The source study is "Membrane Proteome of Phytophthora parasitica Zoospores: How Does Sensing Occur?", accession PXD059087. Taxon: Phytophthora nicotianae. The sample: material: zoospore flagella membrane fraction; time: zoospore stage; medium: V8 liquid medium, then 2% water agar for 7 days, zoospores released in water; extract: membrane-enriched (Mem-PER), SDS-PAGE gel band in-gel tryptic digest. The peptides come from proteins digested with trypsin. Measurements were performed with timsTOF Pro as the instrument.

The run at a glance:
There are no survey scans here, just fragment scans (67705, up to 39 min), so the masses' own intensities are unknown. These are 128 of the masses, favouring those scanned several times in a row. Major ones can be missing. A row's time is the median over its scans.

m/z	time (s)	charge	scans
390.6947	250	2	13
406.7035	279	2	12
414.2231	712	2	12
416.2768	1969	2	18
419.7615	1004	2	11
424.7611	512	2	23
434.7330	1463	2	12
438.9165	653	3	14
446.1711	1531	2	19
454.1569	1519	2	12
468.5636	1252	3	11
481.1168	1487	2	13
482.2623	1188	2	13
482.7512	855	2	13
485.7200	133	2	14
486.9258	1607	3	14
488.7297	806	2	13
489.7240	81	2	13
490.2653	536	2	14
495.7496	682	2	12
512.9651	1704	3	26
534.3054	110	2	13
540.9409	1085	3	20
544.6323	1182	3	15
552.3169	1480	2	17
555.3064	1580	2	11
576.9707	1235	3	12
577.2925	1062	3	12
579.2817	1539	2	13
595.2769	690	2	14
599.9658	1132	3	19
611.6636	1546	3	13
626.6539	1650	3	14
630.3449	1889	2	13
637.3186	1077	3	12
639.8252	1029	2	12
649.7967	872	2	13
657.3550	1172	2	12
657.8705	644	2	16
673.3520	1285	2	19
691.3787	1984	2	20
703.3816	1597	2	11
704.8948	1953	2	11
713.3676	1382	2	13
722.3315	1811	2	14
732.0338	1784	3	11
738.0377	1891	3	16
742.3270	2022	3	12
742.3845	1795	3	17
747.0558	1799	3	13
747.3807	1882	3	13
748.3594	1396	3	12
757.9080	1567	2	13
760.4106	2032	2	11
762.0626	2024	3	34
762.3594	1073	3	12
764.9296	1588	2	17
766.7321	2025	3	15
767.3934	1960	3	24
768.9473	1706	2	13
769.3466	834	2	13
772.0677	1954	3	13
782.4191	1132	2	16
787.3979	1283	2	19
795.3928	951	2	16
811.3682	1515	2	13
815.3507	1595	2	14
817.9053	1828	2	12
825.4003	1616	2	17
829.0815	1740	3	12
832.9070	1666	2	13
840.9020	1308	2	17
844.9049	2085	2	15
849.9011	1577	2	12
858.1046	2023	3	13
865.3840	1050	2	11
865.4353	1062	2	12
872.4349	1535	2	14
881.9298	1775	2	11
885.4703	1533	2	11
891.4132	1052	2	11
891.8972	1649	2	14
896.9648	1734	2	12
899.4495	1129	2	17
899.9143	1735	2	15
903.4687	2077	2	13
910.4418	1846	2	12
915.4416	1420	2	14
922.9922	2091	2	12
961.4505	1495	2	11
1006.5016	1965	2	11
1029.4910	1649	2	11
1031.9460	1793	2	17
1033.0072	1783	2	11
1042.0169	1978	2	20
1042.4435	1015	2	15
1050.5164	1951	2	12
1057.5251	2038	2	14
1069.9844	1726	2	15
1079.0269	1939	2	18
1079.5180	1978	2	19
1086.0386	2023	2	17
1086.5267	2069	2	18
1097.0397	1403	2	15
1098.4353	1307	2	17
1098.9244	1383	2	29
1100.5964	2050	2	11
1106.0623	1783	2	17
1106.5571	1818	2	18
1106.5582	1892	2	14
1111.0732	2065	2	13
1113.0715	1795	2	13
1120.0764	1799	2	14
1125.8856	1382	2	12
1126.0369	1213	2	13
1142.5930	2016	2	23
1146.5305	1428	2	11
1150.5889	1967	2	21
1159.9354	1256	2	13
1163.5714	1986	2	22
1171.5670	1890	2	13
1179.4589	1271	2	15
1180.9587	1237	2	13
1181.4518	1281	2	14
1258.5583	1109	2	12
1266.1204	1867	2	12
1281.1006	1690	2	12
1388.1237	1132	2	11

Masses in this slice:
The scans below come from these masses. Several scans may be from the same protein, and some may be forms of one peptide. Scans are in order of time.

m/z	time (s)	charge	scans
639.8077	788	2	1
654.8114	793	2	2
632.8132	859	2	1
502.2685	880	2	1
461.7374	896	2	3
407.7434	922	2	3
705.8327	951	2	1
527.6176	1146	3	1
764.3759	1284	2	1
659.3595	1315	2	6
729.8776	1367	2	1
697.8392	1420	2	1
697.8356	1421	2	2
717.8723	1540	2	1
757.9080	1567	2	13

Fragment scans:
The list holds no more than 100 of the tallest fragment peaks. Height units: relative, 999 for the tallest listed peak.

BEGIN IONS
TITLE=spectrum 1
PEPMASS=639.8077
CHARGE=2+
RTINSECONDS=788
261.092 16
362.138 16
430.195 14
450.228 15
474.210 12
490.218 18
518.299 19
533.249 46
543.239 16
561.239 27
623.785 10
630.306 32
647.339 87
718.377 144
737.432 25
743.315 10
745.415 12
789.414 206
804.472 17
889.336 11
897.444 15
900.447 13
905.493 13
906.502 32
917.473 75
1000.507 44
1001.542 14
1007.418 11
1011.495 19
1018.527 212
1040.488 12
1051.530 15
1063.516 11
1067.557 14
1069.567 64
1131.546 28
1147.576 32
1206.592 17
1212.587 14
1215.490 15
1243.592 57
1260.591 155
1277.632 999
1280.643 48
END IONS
Ion assignments: y9 1018.53, y7 789.41, y6 718.38, y5 647.34, y8 917.47, y9-H2O 1000.51, y10 1147.58, y5-NH3 630.31, b5 561.24, y4 518.30, b2 261.09, b3 362.14, y8-H2O++ 450.23, int(ETQA) 430.20, y8-NH3 900.45, b7-H2O 743.32
Matches:
  METQAAEETLR: 99%
Source protein: Coiled-coil domain-containing protein 40 (L915_04004, W2HDN9)

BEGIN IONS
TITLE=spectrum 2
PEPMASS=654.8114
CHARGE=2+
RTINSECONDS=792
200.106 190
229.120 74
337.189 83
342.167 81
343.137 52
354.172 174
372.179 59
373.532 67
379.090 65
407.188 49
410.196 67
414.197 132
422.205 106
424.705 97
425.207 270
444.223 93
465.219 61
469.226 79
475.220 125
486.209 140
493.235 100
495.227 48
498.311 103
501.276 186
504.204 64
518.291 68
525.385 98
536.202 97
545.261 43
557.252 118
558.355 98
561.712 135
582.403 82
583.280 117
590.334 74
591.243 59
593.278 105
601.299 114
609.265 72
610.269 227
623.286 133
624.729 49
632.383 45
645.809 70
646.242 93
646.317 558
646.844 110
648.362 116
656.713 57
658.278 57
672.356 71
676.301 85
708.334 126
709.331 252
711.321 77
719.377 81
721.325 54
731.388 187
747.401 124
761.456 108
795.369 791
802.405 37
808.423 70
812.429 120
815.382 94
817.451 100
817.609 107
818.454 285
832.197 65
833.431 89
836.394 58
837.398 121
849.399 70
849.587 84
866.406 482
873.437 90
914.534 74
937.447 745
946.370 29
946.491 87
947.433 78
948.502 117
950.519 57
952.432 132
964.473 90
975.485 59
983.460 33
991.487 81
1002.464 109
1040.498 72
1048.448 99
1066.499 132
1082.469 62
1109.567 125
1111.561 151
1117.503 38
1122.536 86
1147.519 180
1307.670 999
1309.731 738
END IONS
Ion assignments: y7 795.37, y9 937.45, y8 866.41, b4-H2O 425.21, b3-H2O 354.17, y10 1066.50, y6 708.33, b6-H2O 583.28, y8-H2O++ 424.71, y9++ 469.23, y5 609.27, p-H2O++ 645.81, b3 372.18, y8-CH4SO 802.41
Matches:
  ELEAASVSM[+15.9949]EAR: 99%
Source protein: a variant or close relative of Coiled-coil domain-containing protein 40 (L915_04004, W2HDN9)

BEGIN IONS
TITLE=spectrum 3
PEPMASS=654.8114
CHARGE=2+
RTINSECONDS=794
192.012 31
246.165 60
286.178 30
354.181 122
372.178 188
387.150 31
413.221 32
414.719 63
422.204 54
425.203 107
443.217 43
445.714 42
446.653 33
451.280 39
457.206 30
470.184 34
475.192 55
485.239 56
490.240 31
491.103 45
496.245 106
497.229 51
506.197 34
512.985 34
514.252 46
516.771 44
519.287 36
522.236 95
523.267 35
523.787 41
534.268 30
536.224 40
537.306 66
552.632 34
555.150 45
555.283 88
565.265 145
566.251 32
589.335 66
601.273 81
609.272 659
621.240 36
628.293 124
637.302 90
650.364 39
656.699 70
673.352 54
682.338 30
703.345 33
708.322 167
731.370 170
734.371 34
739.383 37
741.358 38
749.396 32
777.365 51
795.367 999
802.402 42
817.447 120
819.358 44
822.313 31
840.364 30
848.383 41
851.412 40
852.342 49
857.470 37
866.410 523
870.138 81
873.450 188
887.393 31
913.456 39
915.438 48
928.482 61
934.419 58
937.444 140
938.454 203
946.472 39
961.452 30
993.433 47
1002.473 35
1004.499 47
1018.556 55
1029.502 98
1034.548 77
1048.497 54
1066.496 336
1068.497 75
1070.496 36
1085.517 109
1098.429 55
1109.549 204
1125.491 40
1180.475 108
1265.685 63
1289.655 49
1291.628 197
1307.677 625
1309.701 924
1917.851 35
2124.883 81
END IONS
The same precursor as scan 2 and at about the same time. Shared peaks include scan 2's b3, y5, y6, y7, y8, y9 and y10.
Ion assignments: y7 795.37, y5 609.27, y8 866.41, y10 1066.50, y9-CH4SO 873.45, b3 372.18, y7-CH4SO 731.37, y6 708.32, y9 937.44, b4-H2O 425.20, b5-H2O 496.25, y4 522.24, b6 601.27, b9 934.42, y7-H2O 777.37, b5 514.25, b4 443.22, y8-H2O 848.38, b7-H2O 682.34
Matches:
  ELEAASVSM[+15.9949]EAR: 99%
Source protein: a variant or close relative of Coiled-coil domain-containing protein 40 (L915_04004, W2HDN9)

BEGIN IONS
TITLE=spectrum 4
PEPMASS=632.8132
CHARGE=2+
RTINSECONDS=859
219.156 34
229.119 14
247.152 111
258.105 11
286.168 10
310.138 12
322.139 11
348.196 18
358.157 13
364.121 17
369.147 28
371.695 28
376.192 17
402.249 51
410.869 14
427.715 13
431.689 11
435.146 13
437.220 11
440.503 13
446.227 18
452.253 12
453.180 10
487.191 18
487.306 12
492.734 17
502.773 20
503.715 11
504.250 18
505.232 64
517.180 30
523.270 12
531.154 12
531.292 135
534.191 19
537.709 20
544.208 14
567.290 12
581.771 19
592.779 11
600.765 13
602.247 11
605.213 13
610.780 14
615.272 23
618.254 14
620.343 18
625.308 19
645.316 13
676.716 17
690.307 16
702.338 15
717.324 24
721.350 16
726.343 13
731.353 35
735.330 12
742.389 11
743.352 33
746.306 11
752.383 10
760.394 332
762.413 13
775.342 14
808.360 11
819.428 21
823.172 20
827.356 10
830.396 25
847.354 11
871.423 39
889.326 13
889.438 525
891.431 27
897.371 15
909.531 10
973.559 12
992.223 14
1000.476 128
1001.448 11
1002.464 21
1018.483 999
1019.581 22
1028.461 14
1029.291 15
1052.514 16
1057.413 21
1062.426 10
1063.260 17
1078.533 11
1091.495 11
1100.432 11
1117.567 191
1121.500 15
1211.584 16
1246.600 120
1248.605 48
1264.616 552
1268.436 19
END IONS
Ion assignments: y8 1018.48, p 1264.62, y7 889.44, y6 760.39, y9 1117.57, y4 531.29, y8-H2O 1000.48, b4 505.23, y3 402.25, y7-H2O 871.42, y6-H2O++ 371.70, b6-NH3 717.32, b5-H2O 615.27, a3 348.20, b3 376.19, int(VE) 229.12, y6-H2O 742.39, y8-NH3 1001.45
Matches:
  FVEEQTENLR: 99%
Source protein: Coiled-coil domain-containing protein 40 (L915_04004, W2HDN9)

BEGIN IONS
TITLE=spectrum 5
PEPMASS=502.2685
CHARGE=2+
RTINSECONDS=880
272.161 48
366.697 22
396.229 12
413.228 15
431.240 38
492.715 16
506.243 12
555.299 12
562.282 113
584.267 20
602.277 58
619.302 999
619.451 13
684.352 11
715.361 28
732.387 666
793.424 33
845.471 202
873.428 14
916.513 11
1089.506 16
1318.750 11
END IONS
Ion assignments: y5 619.30, y6 732.39, y7 845.47, y4 562.28, y5-NH3 602.28, b3 272.16, y3 431.24, y6-NH3 715.36, y6++ 366.70, y3-H2O 413.23, b6-H2O 555.30, y8 916.51
Matches:
  SALIGMQQR: 90%
Source protein: Coiled-coil domain-containing protein 40 (L915_04004, W2HDN9)

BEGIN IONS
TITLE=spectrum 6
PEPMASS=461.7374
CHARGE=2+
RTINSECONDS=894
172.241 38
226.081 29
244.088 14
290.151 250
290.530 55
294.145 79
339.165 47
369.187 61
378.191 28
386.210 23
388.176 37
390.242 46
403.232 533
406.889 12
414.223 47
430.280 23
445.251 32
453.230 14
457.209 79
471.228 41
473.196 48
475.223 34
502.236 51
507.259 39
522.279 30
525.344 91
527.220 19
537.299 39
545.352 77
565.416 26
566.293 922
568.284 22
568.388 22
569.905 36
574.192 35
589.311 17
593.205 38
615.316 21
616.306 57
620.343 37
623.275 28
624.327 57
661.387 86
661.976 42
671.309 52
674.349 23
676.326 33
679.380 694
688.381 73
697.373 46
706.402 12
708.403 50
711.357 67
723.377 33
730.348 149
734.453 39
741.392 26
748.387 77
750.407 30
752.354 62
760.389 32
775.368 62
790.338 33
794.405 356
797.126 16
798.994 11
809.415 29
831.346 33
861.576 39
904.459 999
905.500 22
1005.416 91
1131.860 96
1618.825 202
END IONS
Ion assignments: y4 566.29, y5 679.38, y3 403.23, y6 794.41, y2 290.15, b6-H2O 730.35, b5-NH3 616.31, b4-H2O 502.24, b3-H2O 339.17, int(LYI) 390.24, b2-H2O 226.08, y3-NH3 386.21, b5-H2O 615.32, b2 244.09, p-NH3++ 453.23
Matches:
  QDLYIDR: 99%
Source protein: Coiled-coil domain-containing protein 40 (L915_04004, W2HDN9)

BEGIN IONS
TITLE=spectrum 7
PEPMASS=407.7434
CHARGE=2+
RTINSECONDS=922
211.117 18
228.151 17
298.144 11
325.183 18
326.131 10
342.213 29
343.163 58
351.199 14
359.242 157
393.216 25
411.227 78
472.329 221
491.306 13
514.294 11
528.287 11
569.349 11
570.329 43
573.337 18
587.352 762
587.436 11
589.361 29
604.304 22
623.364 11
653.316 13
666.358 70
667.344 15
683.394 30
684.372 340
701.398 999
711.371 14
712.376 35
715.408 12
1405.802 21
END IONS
Ion assignments: y6 701.40, y5 587.35, y6-NH3 684.37, y4 472.33, y3 359.24, b3 343.16, y5-NH3 570.33, y6-H2O 683.39, y3-NH3 342.21, y4-NH3++ 228.15, y6++ 351.20, y5-H2O 569.35, b3-NH3 326.13
Matches:
  LNDLIAR: 98%
Source protein: Coiled-coil domain-containing protein 40 (L915_04004, W2HDN9)

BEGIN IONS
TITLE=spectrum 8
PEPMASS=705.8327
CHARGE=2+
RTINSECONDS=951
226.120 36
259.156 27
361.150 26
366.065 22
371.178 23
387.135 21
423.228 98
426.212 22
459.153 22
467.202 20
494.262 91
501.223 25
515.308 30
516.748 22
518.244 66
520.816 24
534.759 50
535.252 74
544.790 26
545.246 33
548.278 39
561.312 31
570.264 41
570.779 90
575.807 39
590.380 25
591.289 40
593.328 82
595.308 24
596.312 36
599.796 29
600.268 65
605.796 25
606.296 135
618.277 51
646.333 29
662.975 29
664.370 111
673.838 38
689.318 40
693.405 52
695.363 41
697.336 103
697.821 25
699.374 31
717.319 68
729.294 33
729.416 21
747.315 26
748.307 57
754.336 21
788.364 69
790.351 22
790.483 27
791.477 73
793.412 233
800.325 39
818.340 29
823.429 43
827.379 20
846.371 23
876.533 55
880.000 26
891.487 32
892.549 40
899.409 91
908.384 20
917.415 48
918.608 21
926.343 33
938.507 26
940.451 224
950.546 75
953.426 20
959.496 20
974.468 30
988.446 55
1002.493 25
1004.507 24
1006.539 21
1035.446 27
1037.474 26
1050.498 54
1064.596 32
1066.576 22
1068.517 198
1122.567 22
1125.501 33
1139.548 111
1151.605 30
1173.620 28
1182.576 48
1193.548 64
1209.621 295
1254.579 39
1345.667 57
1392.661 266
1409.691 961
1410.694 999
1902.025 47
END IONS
Ion assignments: y7 793.41, y8 940.45, y9 1068.52, y6 664.37, y10 1139.55, y3 423.23, y4 494.26, b9-H2O 899.41, y5 593.33, y11-NH3 1193.55, b10 988.45, y9-H2O 1050.50, y9++ 534.76, b9 917.42, b8-H2O 800.33, p-CH4SO++ 673.84, b7-H2O 729.29, b8 818.34, y11++ 605.80, y9-CH4SO 1004.51, b8-CH4SO 754.34
Matches:
  EAAAQM[+15.9949]EAVAFEK: 99%
Source protein: Coiled-coil domain-containing protein 40 (L915_04004, W2HDN9)

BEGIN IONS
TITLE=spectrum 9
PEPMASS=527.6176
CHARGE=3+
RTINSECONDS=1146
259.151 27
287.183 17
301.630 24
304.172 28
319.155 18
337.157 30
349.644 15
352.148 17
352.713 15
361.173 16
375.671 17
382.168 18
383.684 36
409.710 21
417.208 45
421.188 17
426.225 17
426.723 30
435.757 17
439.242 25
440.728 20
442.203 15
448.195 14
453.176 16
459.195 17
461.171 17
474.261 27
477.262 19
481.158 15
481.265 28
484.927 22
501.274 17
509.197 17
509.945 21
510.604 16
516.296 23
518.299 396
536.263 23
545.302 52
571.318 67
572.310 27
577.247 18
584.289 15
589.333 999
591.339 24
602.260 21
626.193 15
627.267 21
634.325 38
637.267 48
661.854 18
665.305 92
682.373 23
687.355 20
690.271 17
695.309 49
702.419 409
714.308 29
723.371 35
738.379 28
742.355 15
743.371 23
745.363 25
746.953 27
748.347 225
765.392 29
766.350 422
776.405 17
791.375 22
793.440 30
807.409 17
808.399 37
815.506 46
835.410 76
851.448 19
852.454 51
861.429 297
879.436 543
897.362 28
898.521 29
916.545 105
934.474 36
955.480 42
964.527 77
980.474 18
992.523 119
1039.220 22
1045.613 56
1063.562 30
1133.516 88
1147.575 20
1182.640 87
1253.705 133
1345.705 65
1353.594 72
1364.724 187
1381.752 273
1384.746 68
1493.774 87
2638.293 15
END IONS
Ion assignments: y5 589.33, b8 879.44, b7 766.35, y6 702.42, y4 518.30, b8-H2O 861.43, y12 1381.75, b7-H2O 748.35, y12-NH3 1364.72, y11 1253.71, b9 992.52, y8 916.55, b6 665.31, y10 1182.64, a9 964.53, y5-H2O 571.32, y9 1045.61, y7 815.51, b7++ 383.68, b10 1063.56, y5-NH3 572.31, b5 536.26, y12-H2O++ 682.37, b11-NH3 1147.58, a8 851.45, b4-NH3 382.17, y4-NH3 501.27
Matches:
  AQQAHETLIATIER: 99%
Source protein: Coiled-coil domain-containing protein 40 (L915_04004, W2HDN9)

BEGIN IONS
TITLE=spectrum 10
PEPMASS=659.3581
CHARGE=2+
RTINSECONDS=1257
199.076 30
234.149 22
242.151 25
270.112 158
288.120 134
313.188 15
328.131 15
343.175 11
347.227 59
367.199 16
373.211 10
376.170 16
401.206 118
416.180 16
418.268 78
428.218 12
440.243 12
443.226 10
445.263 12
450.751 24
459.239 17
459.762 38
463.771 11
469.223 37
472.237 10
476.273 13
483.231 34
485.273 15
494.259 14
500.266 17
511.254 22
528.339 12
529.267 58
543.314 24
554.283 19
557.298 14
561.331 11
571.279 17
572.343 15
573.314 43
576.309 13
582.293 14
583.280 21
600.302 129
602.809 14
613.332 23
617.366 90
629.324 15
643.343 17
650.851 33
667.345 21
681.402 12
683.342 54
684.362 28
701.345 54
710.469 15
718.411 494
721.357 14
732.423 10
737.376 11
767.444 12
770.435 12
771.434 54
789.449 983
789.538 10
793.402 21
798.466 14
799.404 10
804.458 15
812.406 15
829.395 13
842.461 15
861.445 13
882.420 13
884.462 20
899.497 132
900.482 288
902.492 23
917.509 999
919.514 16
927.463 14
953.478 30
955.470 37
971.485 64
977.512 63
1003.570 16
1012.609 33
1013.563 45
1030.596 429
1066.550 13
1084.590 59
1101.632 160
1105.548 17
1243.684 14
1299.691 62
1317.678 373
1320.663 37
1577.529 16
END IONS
Ion assignments: y9 917.51, y8 789.45, y7 718.41, y10 1030.60, y9-NH3 900.48, y11 1101.63, b3-H2O 270.11, b3 288.12, y9-H2O 899.50, b6 600.30, b4 401.21, y6 617.37, y4 418.27, b10 971.49, y3 347.23, b5 529.27, y8-H2O 771.43, b7-H2O 683.34, b7 701.35, y10-NH3 1013.56, p-NH3++ 650.85, b10-H2O 953.48, int(LQ) 242.15, y9-NH3++ 450.75, y2 234.15, b5-H2O 511.25, b6-NH3 583.28, int(ALQ) 313.19, b6-H2O 582.29, b11-H2O 1066.55, a4 373.21
Matches:
  DTALQATQAAISK: 99%
Source protein: Coiled-coil domain-containing protein 40 (L915_04004, W2HDN9)

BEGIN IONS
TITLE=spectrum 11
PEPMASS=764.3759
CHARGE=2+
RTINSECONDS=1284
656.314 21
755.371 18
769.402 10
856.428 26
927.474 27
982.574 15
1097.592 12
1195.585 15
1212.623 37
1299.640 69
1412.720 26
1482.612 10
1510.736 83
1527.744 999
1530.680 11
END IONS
Ion assignments: p 1527.74, y13 1299.64, y9 927.47, y8 856.43, y14 1412.72, y6 656.31, p-H2O++ 755.37, y12-NH3 1195.59, y11 1097.59, y7 769.40
Matches:
  DLSN[+0.9840]GIASLHADTGR: 90%
Source protein: Coiled-coil domain-containing protein 40 (L915_04004, W2HDN9)

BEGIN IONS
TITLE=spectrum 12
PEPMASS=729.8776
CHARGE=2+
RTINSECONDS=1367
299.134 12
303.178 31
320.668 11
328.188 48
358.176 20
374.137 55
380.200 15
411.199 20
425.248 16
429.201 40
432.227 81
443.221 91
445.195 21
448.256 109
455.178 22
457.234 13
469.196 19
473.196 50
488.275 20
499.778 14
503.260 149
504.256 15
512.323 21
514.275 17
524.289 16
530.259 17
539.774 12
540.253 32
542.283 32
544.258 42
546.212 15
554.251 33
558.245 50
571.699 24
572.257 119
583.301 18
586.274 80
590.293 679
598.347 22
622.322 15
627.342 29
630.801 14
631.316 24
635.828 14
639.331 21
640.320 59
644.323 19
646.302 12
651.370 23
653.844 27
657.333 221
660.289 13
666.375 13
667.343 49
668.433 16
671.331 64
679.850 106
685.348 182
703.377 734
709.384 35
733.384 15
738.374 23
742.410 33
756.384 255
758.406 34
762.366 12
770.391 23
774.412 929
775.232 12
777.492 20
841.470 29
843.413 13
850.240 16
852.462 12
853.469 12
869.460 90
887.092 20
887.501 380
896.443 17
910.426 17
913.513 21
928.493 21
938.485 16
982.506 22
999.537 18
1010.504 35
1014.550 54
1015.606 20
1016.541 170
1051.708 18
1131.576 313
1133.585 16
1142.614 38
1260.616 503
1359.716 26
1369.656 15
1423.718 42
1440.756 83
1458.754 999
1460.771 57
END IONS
Ion assignments: p 1458.75, y7 774.41, y6 703.38, y5 590.29, y11 1260.62, y8 887.50, y10 1131.58, b7 756.38, b6 685.35, y9 1016.54, y4 503.26, b5 572.26, b4 443.22, b8 869.46, y3 432.23, y12-H2O++ 671.33, b6-H2O 667.34, b3 328.19, int(DELA) 429.20, b5-H2O 554.25, y2 303.18, a8 841.47, b7-H2O 738.37, b9-H2O 938.49, y11++ 630.80, y9-H2O++ 499.78
Matches:
  VVEDELALSAEQR: 99%
Source protein: Coiled-coil domain-containing protein 40 (L915_04004, W2HDN9)

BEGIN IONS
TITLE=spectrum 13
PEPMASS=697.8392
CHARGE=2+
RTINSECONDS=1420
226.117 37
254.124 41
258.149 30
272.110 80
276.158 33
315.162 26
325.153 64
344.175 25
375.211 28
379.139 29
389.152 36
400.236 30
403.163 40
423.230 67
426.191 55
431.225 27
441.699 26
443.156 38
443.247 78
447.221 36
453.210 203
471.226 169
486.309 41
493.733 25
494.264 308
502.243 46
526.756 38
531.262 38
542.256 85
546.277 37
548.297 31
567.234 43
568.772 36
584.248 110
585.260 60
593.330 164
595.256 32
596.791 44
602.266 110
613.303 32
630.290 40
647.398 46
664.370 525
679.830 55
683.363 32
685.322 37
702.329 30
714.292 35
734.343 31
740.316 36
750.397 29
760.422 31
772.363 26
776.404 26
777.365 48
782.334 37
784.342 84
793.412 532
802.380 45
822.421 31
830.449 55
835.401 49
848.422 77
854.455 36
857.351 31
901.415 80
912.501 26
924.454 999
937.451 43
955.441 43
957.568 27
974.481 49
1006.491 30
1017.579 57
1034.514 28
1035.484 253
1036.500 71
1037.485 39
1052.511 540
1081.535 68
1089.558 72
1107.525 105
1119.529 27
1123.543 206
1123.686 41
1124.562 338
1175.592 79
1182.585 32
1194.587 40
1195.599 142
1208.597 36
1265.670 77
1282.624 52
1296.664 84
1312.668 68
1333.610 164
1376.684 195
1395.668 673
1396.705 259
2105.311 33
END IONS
Against scan 8, the neutral mass is about 15.99 Da lighter. Recurring here: scan 8's y3, y4, y5, y6 and y7. Shifted by that mass, divided by the ion's charge: scan 8's b9 to 901.42, y8 to 924.45, y9 to 1052.51, y9++ to 526.76, y10 to 1123.54.
Ion assignments: y8 924.45, y9 1052.51, y7 793.41, y6 664.37, y4 494.26, y9-NH3 1035.48, y10 1123.54, b5-H2O 453.21, b5 471.23, y5 593.33, b6-H2O 584.25, b6 602.27, b8-H2O 784.34, b9 901.42, y3 423.23, b4-H2O 325.15, b10-NH3 955.44, y11 1194.59, y9++ 526.76, int(QME) 389.15, b7-NH3 714.29, y2 276.16, y2-H2O 258.15, y9-H2O 1034.51, b11 1119.53
Matches:
  EAAAQMEAVAFEK: 99%
Source protein: Coiled-coil domain-containing protein 40 (L915_04004, W2HDN9)

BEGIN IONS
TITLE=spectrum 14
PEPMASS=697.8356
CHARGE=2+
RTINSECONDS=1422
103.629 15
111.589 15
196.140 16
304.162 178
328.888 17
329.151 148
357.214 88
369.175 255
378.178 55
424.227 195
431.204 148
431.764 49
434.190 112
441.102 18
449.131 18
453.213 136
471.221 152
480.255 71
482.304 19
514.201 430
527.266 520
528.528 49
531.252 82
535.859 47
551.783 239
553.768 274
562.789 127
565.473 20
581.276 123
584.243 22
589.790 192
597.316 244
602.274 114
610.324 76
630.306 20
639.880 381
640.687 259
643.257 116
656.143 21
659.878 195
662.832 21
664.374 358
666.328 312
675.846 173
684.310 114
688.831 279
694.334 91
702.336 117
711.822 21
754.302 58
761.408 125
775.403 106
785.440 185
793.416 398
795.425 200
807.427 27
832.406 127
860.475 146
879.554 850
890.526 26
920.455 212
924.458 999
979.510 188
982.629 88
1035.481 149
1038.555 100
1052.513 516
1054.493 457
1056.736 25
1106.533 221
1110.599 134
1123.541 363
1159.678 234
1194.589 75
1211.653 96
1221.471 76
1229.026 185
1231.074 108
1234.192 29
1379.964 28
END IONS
Same precursor as scan 13 and at about the same time. Recurring here: that scan's b5, b6, y6, y7, y8, y9, y10 and y11.
Ion assignments: y8 924.46, y9 1052.51, y7 793.42, y10 1123.54, y6 664.37, p-H2O++ 688.83, y10-NH3++ 553.77, y10-NH3 1106.53, b5 471.22, y9-NH3 1035.48, b5-H2O 453.21, b6 602.27, y7-H2O 775.40, y11 1194.59, b6-H2O 584.24
Matches:
  EAAAQMEAVAFEK: 99%
Source protein: Coiled-coil domain-containing protein 40 (L915_04004, W2HDN9)

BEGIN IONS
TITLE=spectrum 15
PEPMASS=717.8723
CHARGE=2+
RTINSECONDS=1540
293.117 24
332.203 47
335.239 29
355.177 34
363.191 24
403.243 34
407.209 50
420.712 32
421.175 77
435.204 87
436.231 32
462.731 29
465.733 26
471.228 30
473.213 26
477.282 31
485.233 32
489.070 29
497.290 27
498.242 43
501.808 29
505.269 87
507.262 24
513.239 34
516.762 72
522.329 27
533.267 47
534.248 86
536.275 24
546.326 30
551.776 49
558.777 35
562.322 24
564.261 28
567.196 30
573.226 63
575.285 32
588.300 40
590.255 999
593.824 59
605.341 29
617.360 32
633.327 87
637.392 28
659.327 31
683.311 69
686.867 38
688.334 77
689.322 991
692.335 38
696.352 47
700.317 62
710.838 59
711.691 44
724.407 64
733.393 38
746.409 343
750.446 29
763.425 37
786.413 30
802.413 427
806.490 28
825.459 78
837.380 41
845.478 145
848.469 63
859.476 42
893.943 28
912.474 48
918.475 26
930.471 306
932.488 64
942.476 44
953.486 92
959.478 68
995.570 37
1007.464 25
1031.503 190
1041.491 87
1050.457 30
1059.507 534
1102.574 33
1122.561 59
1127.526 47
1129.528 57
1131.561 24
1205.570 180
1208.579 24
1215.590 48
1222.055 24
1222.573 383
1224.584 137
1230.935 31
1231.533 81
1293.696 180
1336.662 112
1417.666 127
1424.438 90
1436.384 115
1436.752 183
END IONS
Ion assignments: y5 590.26, y6 689.32, y9 1059.51, y7 802.41, y10 1222.57, b6 746.41, y8 930.47, b7 845.48, b5 633.33, b4 505.27, y9-H2O 1041.49, int(YEQ) 421.18, y5-NH3 573.23, y11-H2O++ 659.33, y8++ 465.73, b10 1131.56
Matches:
  VLYEQLVGNDER: 99%
Source protein: Coiled-coil domain-containing protein 40 (L915_04004, W2HDN9)
Another precursor seems to contribute: HVGAAM[+15.9949]SGITADAQTLIDHAR, charge 3, m/z 717.69; its peaks: b5 436.23, y4 498.24, y6 724.41, y7 825.46

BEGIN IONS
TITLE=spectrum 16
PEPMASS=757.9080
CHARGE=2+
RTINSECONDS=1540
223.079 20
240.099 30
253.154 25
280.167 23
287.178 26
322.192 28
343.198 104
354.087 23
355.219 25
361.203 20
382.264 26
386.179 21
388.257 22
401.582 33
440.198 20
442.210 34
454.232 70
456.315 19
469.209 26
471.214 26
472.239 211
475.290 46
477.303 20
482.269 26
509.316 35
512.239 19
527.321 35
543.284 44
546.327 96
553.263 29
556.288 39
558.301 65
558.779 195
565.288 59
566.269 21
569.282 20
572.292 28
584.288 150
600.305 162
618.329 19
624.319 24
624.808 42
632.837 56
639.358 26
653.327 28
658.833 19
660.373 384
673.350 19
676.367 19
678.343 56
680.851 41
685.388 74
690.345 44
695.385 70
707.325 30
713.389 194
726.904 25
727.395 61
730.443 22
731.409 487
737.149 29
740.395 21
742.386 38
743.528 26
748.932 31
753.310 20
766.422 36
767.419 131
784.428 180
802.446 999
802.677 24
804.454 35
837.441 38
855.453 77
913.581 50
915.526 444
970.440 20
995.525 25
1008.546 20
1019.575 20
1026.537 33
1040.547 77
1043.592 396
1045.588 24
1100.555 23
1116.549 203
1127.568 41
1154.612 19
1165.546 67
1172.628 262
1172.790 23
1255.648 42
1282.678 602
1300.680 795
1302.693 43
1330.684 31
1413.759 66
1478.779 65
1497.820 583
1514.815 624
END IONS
Ion assignments: y8 802.45, y12 1300.68, p 1514.82, y12-H2O 1282.68, y7 731.41, y9 915.53, y10 1043.59, y6 660.37, y11 1172.63, b4 472.24, b6 713.39, b7 784.43, b5 600.31, b3 343.20, y5 546.33, b8 855.45, b10 1040.55, a6 685.39, b6-H2O 695.39, b4-H2O 454.23, y13 1413.76, y4 475.29, b12 1255.65, b11 1127.57, b8-H2O 837.44, b7-H2O 766.42, y3 388.26, y11-H2O 1154.61
Matches:
  TLQEQLAANASQLK: 90%
Source protein: Coiled-coil domain-containing protein 40 (L915_04004, W2HDN9)

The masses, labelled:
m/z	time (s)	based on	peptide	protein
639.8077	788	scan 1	METQAAEETLR	Coiled-coil domain-containing protein 40 (W2HDN9)
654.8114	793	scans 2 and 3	ELEAASVSM[+15.9949]EAR	a variant or close relative of Coiled-coil domain-containing protein 40 (W2HDN9)
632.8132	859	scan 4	FVEEQTENLR	Coiled-coil domain-containing protein 40 (W2HDN9)
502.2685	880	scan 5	SALIGMQQR	Coiled-coil domain-containing protein 40 (W2HDN9)
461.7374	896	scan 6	QDLYIDR	Coiled-coil domain-containing protein 40 (W2HDN9)
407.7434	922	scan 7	LNDLIAR	Coiled-coil domain-containing protein 40 (W2HDN9)
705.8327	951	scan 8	EAAAQM[+15.9949]EAVAFEK	Coiled-coil domain-containing protein 40 (W2HDN9)
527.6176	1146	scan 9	AQQAHETLIATIER	Coiled-coil domain-containing protein 40 (W2HDN9)
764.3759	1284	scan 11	DLSN[+0.9840]GIASLHADTGR	Coiled-coil domain-containing protein 40 (W2HDN9)
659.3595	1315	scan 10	DTALQATQAAISK	Coiled-coil domain-containing protein 40 (W2HDN9)
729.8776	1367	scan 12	VVEDELALSAEQR	Coiled-coil domain-containing protein 40 (W2HDN9)
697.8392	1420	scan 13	EAAAQMEAVAFEK	Coiled-coil domain-containing protein 40 (W2HDN9)
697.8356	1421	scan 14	EAAAQMEAVAFEK	Coiled-coil domain-containing protein 40 (W2HDN9)
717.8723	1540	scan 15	VLYEQLVGNDER	Coiled-coil domain-containing protein 40 (W2HDN9)
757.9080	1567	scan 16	TLQEQLAANASQLK	Coiled-coil domain-containing protein 40 (W2HDN9)

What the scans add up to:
- Scans 1, 2, 3, 4, 5, 6, 7, 8, 9, 10, 11, 12, 13, 14, 15 and 16: 13 peptides of Coiled-coil domain-containing protein 40 (L915_04004, W2HDN9) or of its close relatives.